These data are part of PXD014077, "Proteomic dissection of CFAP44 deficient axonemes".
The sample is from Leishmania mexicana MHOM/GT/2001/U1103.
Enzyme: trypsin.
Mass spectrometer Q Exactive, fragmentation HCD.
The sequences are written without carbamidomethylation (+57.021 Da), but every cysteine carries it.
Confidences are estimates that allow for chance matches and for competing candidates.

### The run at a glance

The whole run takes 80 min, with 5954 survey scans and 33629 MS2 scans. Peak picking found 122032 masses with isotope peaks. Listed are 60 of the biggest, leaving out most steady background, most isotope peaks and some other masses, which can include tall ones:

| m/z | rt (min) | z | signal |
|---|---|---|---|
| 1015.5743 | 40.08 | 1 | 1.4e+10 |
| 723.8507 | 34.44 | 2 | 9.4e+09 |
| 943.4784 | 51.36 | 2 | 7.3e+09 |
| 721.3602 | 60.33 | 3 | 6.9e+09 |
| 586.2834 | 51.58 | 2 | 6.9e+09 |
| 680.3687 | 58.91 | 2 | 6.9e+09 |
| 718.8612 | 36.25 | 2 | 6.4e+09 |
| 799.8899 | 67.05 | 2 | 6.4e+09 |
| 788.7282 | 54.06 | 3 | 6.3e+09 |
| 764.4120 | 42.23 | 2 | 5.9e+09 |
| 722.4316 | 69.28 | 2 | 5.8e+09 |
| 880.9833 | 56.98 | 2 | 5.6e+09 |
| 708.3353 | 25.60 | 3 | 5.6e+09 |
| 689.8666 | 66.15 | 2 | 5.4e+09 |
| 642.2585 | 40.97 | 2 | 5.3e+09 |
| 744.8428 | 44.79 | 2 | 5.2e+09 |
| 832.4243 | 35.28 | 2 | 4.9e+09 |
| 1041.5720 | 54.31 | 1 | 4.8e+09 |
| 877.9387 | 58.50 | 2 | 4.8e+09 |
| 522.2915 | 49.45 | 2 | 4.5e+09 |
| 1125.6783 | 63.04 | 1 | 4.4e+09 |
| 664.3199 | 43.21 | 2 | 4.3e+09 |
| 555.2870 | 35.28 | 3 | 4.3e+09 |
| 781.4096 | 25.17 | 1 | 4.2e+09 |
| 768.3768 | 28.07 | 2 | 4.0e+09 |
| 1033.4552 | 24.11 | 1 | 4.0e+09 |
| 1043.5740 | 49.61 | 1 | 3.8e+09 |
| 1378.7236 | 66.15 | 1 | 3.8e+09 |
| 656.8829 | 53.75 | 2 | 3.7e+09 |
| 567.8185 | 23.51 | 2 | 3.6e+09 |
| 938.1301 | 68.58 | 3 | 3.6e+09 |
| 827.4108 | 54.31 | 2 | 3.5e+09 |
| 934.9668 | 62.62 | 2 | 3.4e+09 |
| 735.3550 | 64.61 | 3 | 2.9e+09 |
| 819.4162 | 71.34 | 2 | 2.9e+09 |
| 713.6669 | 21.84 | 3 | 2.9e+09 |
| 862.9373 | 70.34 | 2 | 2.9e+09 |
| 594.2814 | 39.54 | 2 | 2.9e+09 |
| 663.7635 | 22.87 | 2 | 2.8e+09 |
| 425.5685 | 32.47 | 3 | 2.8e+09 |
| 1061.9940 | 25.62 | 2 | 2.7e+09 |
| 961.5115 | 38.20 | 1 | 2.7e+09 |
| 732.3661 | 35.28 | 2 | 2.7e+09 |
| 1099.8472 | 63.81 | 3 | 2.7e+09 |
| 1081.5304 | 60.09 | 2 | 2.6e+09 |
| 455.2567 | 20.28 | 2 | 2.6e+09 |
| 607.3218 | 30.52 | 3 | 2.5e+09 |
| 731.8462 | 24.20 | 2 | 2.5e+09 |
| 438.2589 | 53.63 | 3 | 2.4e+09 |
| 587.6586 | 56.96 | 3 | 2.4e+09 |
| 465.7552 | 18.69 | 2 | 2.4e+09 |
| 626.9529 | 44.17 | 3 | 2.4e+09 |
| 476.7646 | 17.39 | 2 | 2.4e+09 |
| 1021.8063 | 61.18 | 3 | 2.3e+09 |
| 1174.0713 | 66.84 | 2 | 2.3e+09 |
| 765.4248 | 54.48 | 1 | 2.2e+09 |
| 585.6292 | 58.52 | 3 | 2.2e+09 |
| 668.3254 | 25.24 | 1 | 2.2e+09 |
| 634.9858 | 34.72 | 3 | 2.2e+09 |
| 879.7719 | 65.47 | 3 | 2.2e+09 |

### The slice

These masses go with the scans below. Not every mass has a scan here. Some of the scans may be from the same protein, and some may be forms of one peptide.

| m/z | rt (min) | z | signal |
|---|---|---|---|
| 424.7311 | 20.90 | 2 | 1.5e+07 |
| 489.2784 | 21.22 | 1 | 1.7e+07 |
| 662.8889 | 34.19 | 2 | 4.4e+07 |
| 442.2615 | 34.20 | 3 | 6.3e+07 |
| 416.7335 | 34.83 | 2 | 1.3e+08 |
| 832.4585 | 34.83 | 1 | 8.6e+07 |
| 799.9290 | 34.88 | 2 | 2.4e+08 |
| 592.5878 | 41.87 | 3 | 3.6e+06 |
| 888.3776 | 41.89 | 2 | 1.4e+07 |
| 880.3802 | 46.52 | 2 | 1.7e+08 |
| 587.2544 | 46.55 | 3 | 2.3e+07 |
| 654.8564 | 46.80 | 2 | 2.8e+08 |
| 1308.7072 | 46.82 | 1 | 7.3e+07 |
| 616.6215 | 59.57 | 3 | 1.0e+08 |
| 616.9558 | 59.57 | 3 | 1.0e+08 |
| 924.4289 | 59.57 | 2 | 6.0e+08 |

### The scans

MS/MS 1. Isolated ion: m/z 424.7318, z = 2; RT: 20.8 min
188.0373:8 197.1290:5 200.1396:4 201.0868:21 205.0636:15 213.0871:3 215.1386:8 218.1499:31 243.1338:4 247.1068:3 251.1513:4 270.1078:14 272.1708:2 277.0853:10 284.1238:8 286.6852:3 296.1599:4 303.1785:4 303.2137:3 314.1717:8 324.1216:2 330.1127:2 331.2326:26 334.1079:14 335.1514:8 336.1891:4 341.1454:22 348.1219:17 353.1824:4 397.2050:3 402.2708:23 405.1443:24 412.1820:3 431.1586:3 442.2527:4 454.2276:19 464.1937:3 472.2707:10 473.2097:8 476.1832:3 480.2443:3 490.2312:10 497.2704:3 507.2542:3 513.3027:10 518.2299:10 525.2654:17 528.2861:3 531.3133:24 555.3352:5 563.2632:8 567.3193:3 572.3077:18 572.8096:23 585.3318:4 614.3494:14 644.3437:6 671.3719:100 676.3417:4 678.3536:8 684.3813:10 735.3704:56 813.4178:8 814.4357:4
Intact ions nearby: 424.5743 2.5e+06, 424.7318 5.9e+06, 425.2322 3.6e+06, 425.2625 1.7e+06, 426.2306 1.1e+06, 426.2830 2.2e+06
Fragment assignments: 671.3719 (y7-CH4SO); 735.3704 (y7); 218.1499 (y2); 331.2326 (y3); 531.3133 (y5); 405.1443 (internal GM(+15.99)EA); 402.2708 (y4); 454.2276 (b5-CH4SO); 348.1219 (internal M(+15.99)EA); 614.3494 (y6-CH4SO); 334.1079 (internal GM(+15.99)E); 518.2299 (b5); 513.3027 (y5-H2O); 490.2312 (a5); 314.1717 (internal EAL); 678.3536 (y6); 200.1396 (y2-H2O); 296.1599 (internal EAL-H2O); 330.1127 (internal M(+15.99)EA-H2O)
Candidate: IGM(+15.99)EALAK 0.99

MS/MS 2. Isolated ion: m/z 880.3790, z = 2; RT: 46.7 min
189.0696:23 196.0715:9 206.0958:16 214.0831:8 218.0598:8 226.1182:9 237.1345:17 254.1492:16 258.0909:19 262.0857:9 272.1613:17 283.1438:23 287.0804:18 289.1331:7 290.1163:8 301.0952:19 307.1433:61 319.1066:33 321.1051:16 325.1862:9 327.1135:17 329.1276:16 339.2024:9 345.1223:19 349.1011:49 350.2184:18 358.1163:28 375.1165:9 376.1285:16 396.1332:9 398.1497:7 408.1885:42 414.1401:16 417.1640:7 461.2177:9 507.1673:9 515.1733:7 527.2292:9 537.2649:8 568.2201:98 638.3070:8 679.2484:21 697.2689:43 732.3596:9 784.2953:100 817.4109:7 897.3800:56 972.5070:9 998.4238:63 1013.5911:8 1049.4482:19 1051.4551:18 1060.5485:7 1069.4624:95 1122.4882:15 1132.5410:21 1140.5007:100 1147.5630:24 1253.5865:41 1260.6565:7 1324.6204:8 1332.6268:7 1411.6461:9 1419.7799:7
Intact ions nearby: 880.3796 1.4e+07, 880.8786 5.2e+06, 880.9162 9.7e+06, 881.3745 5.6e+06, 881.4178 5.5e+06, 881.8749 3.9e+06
Fragment assignments: 784.2953 (y6); 1140.5007 (y10); 568.2201 (y4); 1069.4624 (y9); 998.4238 (y8); 307.1433 (y2); 897.3800 (y7); 349.1011 (b3); 697.2689 (y5); 408.1885 (y3); 1253.5865 (y11); 319.1066 (internal CSA); 189.0696 (b2); 679.2484 (y5-H2O); 301.0952 (internal CSA-H2O); 1051.4551 (y9-H2O); 272.1613 (internal SAL); 376.1285 (internal GCSA); 254.1492 (internal SAL-H2O); 321.1051 (a3); 1122.4882 (y10-H2O); 1411.6461 (y13); 262.0857 (internal CT); 507.1673 (b5); 290.1163 (y2-NH3); 1324.6204 (y12); 218.0598 (internal GC); 289.1331 (y2-H2O)
Candidate: MGCSALAATLSECTCK 0.99

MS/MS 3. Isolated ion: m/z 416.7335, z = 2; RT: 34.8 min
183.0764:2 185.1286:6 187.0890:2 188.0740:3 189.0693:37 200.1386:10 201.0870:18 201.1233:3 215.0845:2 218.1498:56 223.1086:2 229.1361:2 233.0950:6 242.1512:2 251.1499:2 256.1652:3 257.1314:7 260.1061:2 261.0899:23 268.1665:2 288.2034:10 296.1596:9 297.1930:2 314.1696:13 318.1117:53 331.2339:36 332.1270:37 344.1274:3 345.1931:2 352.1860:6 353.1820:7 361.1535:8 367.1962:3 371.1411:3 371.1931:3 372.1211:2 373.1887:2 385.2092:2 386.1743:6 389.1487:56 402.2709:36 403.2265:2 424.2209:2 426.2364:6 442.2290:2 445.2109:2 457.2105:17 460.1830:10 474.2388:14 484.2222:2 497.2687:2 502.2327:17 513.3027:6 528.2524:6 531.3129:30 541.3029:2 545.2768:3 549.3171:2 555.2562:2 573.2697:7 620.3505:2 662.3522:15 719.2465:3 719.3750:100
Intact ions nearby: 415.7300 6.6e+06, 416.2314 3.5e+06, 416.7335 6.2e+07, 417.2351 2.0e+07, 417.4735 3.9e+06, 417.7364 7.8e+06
Against scan 1, this peptide measures about 16.00 Da lighter. Shared peaks include scan 1's y2, y3, y4 and y5. Shifted by that mass: scan 1's b5 to 502.2327, y6 to 662.3522, y7 to 719.3750.
Fragment assignments: 719.3750 (y7); 218.1498 (y2); 389.1487 (internal GMEA); 318.1117 (internal GME); 332.1270 (internal MEA); 189.0693 (internal GM); 331.2339 (y3); 402.2709 (y4); 531.3129 (y5); 261.0899 (internal ME); 201.0870 (internal EA); 502.2327 (b5); 662.3522 (y6); 474.2388 (a5); 314.1696 (internal EAL); 200.1386 (y2-H2O); 296.1596 (internal EAL-H2O); 185.1286 (internal AL); 513.3027 (y5-H2O); 233.0950 (internal ME-CO); 201.1233 (y2-NH3); 256.1652 (internal ALA); 385.2092 (internal EALA); 183.0764 (internal EA-H2O); 484.2222 (b5-H2O); 445.2109 (internal MEAL)
Candidate: IGMEALAK 0.99

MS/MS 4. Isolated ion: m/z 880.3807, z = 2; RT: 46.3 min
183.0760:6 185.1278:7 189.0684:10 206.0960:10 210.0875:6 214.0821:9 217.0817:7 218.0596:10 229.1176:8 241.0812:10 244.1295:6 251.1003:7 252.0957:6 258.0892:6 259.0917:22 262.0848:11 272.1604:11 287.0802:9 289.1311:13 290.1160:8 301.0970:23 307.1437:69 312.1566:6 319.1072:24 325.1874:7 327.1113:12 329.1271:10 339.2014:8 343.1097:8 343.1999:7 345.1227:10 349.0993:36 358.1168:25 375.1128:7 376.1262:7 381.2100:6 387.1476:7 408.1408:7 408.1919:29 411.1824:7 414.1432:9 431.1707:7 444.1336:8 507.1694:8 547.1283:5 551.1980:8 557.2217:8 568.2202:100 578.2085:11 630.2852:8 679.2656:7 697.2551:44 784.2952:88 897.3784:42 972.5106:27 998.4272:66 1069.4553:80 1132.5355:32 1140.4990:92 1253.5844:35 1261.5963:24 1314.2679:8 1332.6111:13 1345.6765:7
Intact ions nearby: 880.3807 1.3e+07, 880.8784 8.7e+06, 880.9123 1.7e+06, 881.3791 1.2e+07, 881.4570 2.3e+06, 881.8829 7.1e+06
The same precursor as scan 2 and at about the same time. Recurring here: scan 2's y3, y4, y6, y7, y8, y9, y10 and y11.
Fragment assignments: 568.2202 (y4); 1140.4990 (y10); 784.2952 (y6); 1069.4553 (y9); 307.1437 (y2); 998.4272 (y8); 897.3784 (y7); 349.0993 (b3); 1253.5844 (y11); 408.1919 (y3); 319.1072 (internal CSA); 301.0970 (internal CSA-H2O); 289.1311 (y2-H2O); 262.0848 (internal CT); 272.1604 (internal SAL); 189.0684 (b2); 218.0596 (internal GC); 551.1980 (y4-NH3); 507.1694 (b5); 290.1160 (y2-NH3); 376.1262 (internal GCSA); 217.0817 (internal SE); 185.1278 (internal AL); 343.1999 (internal SALA); 244.1295 (internal AAT)
Candidate: MGCSALAATLSECTCK 0.99

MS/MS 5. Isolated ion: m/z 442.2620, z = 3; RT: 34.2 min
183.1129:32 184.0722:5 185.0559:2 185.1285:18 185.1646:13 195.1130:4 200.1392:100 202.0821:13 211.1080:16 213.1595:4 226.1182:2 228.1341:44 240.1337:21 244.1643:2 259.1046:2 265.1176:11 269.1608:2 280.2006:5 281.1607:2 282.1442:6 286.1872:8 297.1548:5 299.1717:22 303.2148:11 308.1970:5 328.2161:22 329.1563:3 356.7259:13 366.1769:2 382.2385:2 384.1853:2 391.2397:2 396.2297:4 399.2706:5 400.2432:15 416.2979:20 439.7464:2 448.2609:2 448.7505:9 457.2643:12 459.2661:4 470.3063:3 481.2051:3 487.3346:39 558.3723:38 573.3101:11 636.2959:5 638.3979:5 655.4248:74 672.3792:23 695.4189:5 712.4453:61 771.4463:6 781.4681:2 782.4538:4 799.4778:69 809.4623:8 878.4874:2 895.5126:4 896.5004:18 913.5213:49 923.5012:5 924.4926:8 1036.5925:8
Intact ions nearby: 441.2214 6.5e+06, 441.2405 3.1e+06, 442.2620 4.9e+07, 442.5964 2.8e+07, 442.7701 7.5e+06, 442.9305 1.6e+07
Fragment assignments: 200.1392 (a2); 655.4248 (y6); 799.4778 (y8); 712.4453 (y7); 913.5213 (y9); 228.1341 (b2); 487.3346 (y4); 558.3723 (y5); 328.2161 (y6++); 299.1717 (b3); 240.1337 (internal PAA); 416.2979 (y3); 896.5004 (y9-NH3); 185.1285 (internal LA); 211.1080 (b2-NH3); 400.2432 (y8++); 202.0821 (internal NS); 356.7259 (y7++); 457.2643 (y9++); 303.2148 (y2); 448.7505 (y9-NH3++); 286.1872 (y2-NH3); 282.1442 (b3-NH3); 297.1548 (internal GPAA); 695.4189 (y7-NH3); 399.2706 (y3-NH3); 184.0722 (internal NS-H2O); 638.3979 (y6-NH3); 782.4538 (y8-NH3); 895.5126 (y9-H2O); 470.3063 (y4-NH3); 781.4681 (y8-H2O); 391.2397 (y8-H2O++); 259.1046 (internal NSG); 226.1182 (internal GPA); 281.1607 (b3-H2O); 448.2609 (y9-H2O++)
Candidate: NLALNSGPAALKR 0.99
Probable second peptide in the scan: IVVNLNGR [z=2] - 213.1595 (b2); 459.2661 (y4); 573.3101 (y5); 672.3792 (y6); 771.4463 (y7)

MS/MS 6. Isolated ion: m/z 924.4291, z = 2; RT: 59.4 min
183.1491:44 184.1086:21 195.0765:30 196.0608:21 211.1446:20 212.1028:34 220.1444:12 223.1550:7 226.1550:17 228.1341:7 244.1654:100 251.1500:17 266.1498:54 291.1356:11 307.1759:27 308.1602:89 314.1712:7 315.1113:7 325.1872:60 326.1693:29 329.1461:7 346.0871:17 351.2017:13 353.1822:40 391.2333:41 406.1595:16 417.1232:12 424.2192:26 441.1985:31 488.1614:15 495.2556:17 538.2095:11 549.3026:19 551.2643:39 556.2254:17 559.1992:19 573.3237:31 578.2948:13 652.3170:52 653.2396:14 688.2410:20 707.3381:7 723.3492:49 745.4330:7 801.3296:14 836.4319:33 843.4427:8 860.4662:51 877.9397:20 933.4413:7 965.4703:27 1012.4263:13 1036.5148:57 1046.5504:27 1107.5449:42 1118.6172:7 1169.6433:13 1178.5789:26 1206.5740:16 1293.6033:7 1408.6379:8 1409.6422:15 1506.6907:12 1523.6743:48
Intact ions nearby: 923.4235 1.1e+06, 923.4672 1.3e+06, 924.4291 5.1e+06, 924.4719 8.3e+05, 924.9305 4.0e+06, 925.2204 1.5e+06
Fragment assignments: 244.1654 (y2); 308.1602 (b3-NH3); 325.1872 (b3); 1036.5148 (y9); 652.3170 (y5); 723.3492 (y6); 1523.6743 (y14); 183.1491 (internal PI-CO); 1107.5449 (y10); 391.2333 (y3); 551.2643 (y4); 212.1028 (b2); 836.4319 (y7); 441.1985 (internal PIDD); 195.0765 (b2-NH3); 326.1693 (internal PID); 965.4703 (y8); 307.1759 (b3-H2O); 1178.5789 (y11); 184.1086 (a2); 211.1446 (internal PI); 226.1550 (y2-H2O); 556.2254 (internal PIDDD); 346.0871 (internal DDD); 653.2396 (b6-NH3); 1012.4263 (b10); 417.1232 (internal DDDA); 538.2095 (b5-NH3); 1408.6379 (y13); 314.1712 (internal AEL); 329.1461 (internal DAAA); 1293.6033 (y12)
Candidate: NPIDDDAAAELATCFPK 0.99

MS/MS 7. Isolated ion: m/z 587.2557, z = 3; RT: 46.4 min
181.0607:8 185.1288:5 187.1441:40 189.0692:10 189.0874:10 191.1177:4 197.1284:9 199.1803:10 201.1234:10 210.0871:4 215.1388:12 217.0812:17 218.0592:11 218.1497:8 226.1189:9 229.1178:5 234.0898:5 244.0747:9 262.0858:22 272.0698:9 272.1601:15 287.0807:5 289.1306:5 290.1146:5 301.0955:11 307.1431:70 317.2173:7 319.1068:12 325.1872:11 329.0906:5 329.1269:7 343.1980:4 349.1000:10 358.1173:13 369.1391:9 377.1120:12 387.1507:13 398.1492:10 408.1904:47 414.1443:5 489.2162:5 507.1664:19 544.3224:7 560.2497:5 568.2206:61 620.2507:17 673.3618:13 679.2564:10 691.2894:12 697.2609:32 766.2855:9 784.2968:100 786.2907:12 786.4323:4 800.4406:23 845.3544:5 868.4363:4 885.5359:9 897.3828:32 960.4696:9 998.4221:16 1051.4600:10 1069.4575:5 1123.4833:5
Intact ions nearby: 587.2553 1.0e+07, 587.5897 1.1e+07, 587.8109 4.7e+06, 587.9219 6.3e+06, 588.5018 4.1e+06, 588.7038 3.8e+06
Same neutral mass as scan 4, at another charge and at about the same time. Shared peaks include scan 4's b5, y2, y3, y4, y6, y7, y8 and y9.
Fragment assignments: 784.2968 (y6); 307.1431 (y2); 568.2206 (y4); 408.1904 (y3); 187.1441 (internal TL-CO); 697.2609 (y5); 897.3828 (y7); 262.0858 (internal CT); 507.1664 (b5); 620.2507 (b6); 217.0812 (internal SE); 998.4221 (y8); 272.1601 (internal SAL); 377.1120 (internal SEC); 215.1388 (internal TL); 319.1068 (internal CSA); 691.2894 (b7); 218.0592 (internal GC); 301.0955 (internal CSA-H2O); 679.2564 (y5-H2O); 189.0874 (internal SE-CO); 201.1234 (internal LS); 1051.4600 (y9-H2O); 189.0692 (b2); 349.1000 (b3); 244.0747 (internal CT-H2O); 766.2855 (y6-H2O); 197.1284 (internal TL-H2O); 845.3544 (b9-H2O); 289.1306 (y2-H2O); 234.0898 (internal CT-CO); 1069.4575 (y9); 1123.4833 (y10-NH3); 290.1146 (y2-NH3); 185.1288 (internal AL); 343.1980 (internal SALA)
Candidate: MGCSALAATLSECTCK 0.99

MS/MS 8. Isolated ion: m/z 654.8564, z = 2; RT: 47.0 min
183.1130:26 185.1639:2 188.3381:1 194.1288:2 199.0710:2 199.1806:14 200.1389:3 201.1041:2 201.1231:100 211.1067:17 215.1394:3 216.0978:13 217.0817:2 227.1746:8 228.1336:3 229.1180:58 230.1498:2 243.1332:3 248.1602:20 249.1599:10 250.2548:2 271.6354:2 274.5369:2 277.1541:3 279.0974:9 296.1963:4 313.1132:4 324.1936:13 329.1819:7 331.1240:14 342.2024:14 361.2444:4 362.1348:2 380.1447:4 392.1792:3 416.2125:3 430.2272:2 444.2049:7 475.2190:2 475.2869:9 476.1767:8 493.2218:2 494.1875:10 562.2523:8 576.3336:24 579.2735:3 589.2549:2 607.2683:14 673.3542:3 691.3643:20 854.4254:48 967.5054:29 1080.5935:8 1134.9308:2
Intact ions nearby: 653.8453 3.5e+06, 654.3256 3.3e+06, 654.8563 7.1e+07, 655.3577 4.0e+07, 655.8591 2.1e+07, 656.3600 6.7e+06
Fragment assignments: 201.1231 (a2); 229.1180 (b2); 854.4254 (y7); 967.5054 (y8); 576.3336 (y5); 691.3643 (y6); 248.1602 (y2); 211.1067 (b2-H2O); 342.2024 (b3); 331.1240 (internal DTN); 199.1806 (internal IL-CO); 324.1936 (b3-H2O); 216.0978 (internal TN); 494.1875 (internal YDTN); 249.1599 (internal LY-CO); 475.2869 (y4); 279.0974 (internal YD); 1080.5935 (y9); 227.1746 (internal IL); 329.1819 (internal TNI); 361.2444 (y3); 380.1447 (internal YDT); 313.1132 (internal DTN-H2O); 277.1541 (internal LY); 200.1389 (internal NI-CO); 392.1792 (internal LYD); 215.1394 (internal IT); 673.3542 (y6-H2O); 228.1336 (internal NI); 230.1498 (y2-H2O); 362.1348 (internal YDT-H2O); 430.2272 (internal TNIT); 217.0817 (internal DT); 199.0710 (internal DT-H2O)
Candidate: EVILYDTNITK 0.99

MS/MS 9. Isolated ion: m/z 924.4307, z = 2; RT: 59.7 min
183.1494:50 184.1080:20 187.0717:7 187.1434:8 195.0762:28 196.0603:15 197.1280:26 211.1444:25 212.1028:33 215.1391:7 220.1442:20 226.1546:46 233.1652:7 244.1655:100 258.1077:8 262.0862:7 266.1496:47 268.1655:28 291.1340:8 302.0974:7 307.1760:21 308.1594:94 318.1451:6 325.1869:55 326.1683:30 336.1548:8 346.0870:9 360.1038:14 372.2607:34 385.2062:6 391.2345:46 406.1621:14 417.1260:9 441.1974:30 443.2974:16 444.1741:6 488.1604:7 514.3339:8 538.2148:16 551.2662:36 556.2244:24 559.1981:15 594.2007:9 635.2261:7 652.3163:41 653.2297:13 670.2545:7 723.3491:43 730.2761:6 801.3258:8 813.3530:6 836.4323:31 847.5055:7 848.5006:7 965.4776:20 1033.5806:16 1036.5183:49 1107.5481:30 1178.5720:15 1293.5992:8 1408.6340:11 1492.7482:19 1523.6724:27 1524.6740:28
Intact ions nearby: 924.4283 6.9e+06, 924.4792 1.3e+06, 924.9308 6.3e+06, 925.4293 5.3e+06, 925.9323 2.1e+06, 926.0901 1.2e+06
Same precursor as scan 6 and at about the same time. Recurring here: scan 6's y7, y8, y9, y10, y11, y12, y13 and y14.
Fragment assignments: 244.1655 (y2); 308.1594 (b3-NH3); 325.1869 (b3); 183.1494 (internal PI-CO); 1036.5183 (y9); 226.1546 (y2-H2O); 391.2345 (y3); 723.3491 (y6); 652.3163 (y5); 551.2662 (y4); 212.1028 (b2); 836.4323 (y7); 441.1974 (internal PIDD); 1107.5481 (y10); 326.1683 (internal PID); 1524.6740 (y14 iso1); 195.0762 (b2-NH3); 1523.6724 (y14); 211.1444 (internal PI); 556.2244 (internal PIDDD); 307.1760 (b3-H2O); 184.1080 (a2); 965.4776 (y8); 538.2148 (b5-NH3); 1178.5720 (y11); 653.2297 (b6-NH3); 1408.6340 (y13); 346.0870 (internal DDD); 417.1260 (internal DDDA); 1293.5992 (y12); 258.1077 (internal DAA); 302.0974 (internal DDA); 187.0717 (internal DA); 262.0862 (internal TC); 385.2062 (internal AAEL)
Candidate: NPIDDDAAAELATCFPK 0.99

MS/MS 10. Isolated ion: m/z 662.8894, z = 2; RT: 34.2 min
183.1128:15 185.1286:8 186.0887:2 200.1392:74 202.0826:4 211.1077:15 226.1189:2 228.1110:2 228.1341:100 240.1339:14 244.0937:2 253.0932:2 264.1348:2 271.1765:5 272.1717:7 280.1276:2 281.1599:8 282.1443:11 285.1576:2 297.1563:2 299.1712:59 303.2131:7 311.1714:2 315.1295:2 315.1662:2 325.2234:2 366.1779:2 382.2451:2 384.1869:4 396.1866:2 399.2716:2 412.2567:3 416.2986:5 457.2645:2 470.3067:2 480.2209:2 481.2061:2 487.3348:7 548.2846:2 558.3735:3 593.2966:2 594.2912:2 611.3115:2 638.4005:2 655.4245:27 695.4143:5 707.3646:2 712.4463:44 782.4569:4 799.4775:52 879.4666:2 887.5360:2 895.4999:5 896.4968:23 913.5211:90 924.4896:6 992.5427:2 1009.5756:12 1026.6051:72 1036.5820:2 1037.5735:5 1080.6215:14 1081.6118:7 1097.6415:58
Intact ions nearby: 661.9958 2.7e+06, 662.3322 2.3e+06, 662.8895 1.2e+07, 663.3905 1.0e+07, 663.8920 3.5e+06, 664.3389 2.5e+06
Same neutral mass as scan 5, at another charge and at about the same time. The peaks in common include that scan's y3, y4, y5, y6, y7, y8, y9 and y9++.
Fragment assignments: 228.1341 (b2); 913.5211 (y9); 200.1392 (a2); 1026.6051 (y10); 299.1712 (b3); 1097.6415 (y11); 799.4775 (y8); 712.4463 (y7); 655.4245 (y6); 896.4968 (y9-NH3); 211.1077 (b2-NH3); 240.1339 (internal PAA); 1080.6215 (y11-NH3); 1009.5756 (y10-NH3); 282.1443 (b3-NH3); 281.1599 (b3-H2O); 185.1286 (internal LA); 303.2131 (y2); 487.3348 (y4); 416.2986 (y3); 695.4143 (y7-NH3); 271.1765 (a3); 202.0826 (internal NS); 782.4569 (y8-NH3); 558.3735 (y5); 412.2567 (b4); 315.1662 (internal LNS); 470.3067 (y4-NH3); 297.1563 (internal GPAA); 399.2716 (y3-NH3); 457.2645 (y9++); 226.1189 (internal GPA); 638.4005 (y6-NH3)
Candidate: NLALNSGPAALKR 0.99

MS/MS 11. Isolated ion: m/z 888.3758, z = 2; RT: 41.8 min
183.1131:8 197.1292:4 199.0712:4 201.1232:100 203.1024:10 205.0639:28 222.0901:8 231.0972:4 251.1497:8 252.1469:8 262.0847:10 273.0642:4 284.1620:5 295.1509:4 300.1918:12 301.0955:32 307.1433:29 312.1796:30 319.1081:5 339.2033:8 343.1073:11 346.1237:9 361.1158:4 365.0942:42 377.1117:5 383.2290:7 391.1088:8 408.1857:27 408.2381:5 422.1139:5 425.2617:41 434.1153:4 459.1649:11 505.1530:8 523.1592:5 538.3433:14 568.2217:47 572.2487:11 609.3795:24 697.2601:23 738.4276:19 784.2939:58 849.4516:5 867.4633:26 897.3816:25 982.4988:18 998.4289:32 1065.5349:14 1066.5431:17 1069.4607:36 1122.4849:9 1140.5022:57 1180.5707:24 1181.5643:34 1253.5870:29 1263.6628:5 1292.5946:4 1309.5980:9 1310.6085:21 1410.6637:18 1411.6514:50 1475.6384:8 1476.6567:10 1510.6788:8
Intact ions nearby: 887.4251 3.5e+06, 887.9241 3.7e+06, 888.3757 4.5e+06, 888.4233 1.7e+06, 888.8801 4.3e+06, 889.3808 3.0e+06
Relative to scan 4, this peptide measures about 15.99 Da heavier. The peaks in common include scan 4's y3, y4, y6, y7, y8, y9, y10 and y11. Shifted by that mass: scan 4's b2 to 205.0639, b3 to 365.0942, b5 to 523.1592.
Fragment assignments: 201.1232 (internal LS); 784.2939 (y6); 1140.5022 (y10); 1411.6514 (y13); 568.2217 (y4); 365.0942 (b3); 1069.4607 (y9); 301.0955 (b3-CH4SO); 998.4289 (y8); 307.1433 (y2); 1253.5870 (y11); 205.0639 (b2); 408.1857 (y3); 897.3816 (y7); 697.2601 (y5); 459.1649 (b5-CH4SO); 572.2487 (b6-CH4SO); 262.0847 (internal CT); 1122.4849 (y10-H2O); 183.1131 (internal LS-H2O); 505.1530 (b5-H2O); 319.1081 (internal CSA); 422.1139 (internal CTC); 523.1592 (b5); 377.1117 (internal SEC); 434.1153 (b4-H2O)
Candidate: M(+15.99)GCSALAATLSECTCK 0.99

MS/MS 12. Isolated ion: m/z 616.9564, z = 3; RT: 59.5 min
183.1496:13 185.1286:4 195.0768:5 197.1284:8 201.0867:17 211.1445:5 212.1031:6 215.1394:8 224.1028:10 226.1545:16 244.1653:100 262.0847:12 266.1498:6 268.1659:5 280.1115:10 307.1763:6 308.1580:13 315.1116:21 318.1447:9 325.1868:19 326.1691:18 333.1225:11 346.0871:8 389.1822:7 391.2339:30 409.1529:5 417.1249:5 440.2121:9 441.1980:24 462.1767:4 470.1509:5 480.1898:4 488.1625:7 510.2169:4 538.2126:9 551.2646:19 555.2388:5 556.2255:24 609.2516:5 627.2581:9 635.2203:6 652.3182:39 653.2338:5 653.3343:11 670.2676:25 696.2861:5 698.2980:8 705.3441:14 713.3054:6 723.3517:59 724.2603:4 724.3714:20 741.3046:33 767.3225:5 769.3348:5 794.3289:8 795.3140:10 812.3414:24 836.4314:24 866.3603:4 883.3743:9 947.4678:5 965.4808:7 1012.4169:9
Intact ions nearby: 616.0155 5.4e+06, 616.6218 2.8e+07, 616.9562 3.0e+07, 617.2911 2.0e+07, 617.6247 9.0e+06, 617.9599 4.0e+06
Fragment assignments: 244.1653 (y2); 723.3517 (y6); 652.3182 (y5); 741.3046 (b7); 391.2339 (y3); 670.2676 (b6); 812.3414 (b8); 556.2255 (internal PIDDD); 441.1980 (internal PIDD); 836.4314 (y7); 315.1116 (internal ATC-H2O); 551.2646 (y4); 325.1868 (b3); 326.1691 (internal PID); 201.0867 (internal AE); 226.1545 (y2-H2O); 705.3441 (y6-H2O); 308.1580 (b3-NH3); 183.1496 (internal PI-CO); 262.0847 (internal TC); 333.1225 (internal ATC); 795.3140 (b8-NH3); 318.1447 (y5-NH3++); 1012.4169 (b10); 627.2581 (internal PIDDDA); 883.3743 (b9); 538.2126 (b5-NH3); 440.2121 (b4); 346.0871 (internal DDD); 794.3289 (b8-H2O); 965.4808 (y8); 307.1763 (b3-H2O); 713.3054 (a7); 212.1031 (b2); 417.1249 (internal DDDA); 555.2388 (b5); 409.1529 (internal TCF); 195.0768 (b2-NH3); 947.4678 (y8-H2O); 653.2338 (b6-NH3); 211.1445 (internal PI); 480.1898 (internal ATCF); 185.1286 (internal LA); 866.3603 (b9-NH3)
Candidate: NPIDDDAAAELATCFPK via the M+1 peak 0.99

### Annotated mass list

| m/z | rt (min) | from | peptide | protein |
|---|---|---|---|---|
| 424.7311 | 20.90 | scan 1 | IGM(+15.99)EALAK | Paraflagellar rod component (E9ATK7) |
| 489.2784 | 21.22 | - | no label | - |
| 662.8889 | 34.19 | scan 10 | NLALNSGPAALKR | Paraflagellar rod component (E9ATK7) |
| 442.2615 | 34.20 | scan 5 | NLALNSGPAALKR | Paraflagellar rod component (E9ATK7) |
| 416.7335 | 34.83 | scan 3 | IGMEALAK | Paraflagellar rod component (E9ATK7) |
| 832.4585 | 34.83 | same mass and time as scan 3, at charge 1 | IGMEALAK | Paraflagellar rod component (E9ATK7) |
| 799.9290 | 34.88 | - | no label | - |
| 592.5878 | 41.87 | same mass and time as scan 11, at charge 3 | M(+15.99)GCSALAATLSECTCK | Paraflagellar rod component (E9ATK7) |
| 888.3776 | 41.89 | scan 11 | M(+15.99)GCSALAATLSECTCK | Paraflagellar rod component (E9ATK7) |
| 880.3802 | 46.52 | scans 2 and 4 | MGCSALAATLSECTCK | Paraflagellar rod component (E9ATK7) |
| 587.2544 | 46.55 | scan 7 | MGCSALAATLSECTCK | Paraflagellar rod component (E9ATK7) |
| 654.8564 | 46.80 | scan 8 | EVILYDTNITK | Paraflagellar rod component (E9ATK7) |
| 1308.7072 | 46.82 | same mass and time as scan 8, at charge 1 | EVILYDTNITK | Paraflagellar rod component (E9ATK7) |
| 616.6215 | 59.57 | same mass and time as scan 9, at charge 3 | NPIDDDAAAELATCFPK | Paraflagellar rod component (E9ATK7) |
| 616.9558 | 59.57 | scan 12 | NPIDDDAAAELATCFPK via the M+1 peak | Paraflagellar rod component (E9ATK7) |
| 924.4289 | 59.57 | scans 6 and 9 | NPIDDDAAAELATCFPK | Paraflagellar rod component (E9ATK7) |

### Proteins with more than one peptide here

- Scans 1, 2, 3, 4, 5, 6, 7, 8, 9, 10, 11 and 12: 5 peptides of Paraflagellar rod component (LMXM_36_4230, E9ATK7). These scans cover residues 664-679, 688-704, 710-728 and 757-769 of its 1079 residues.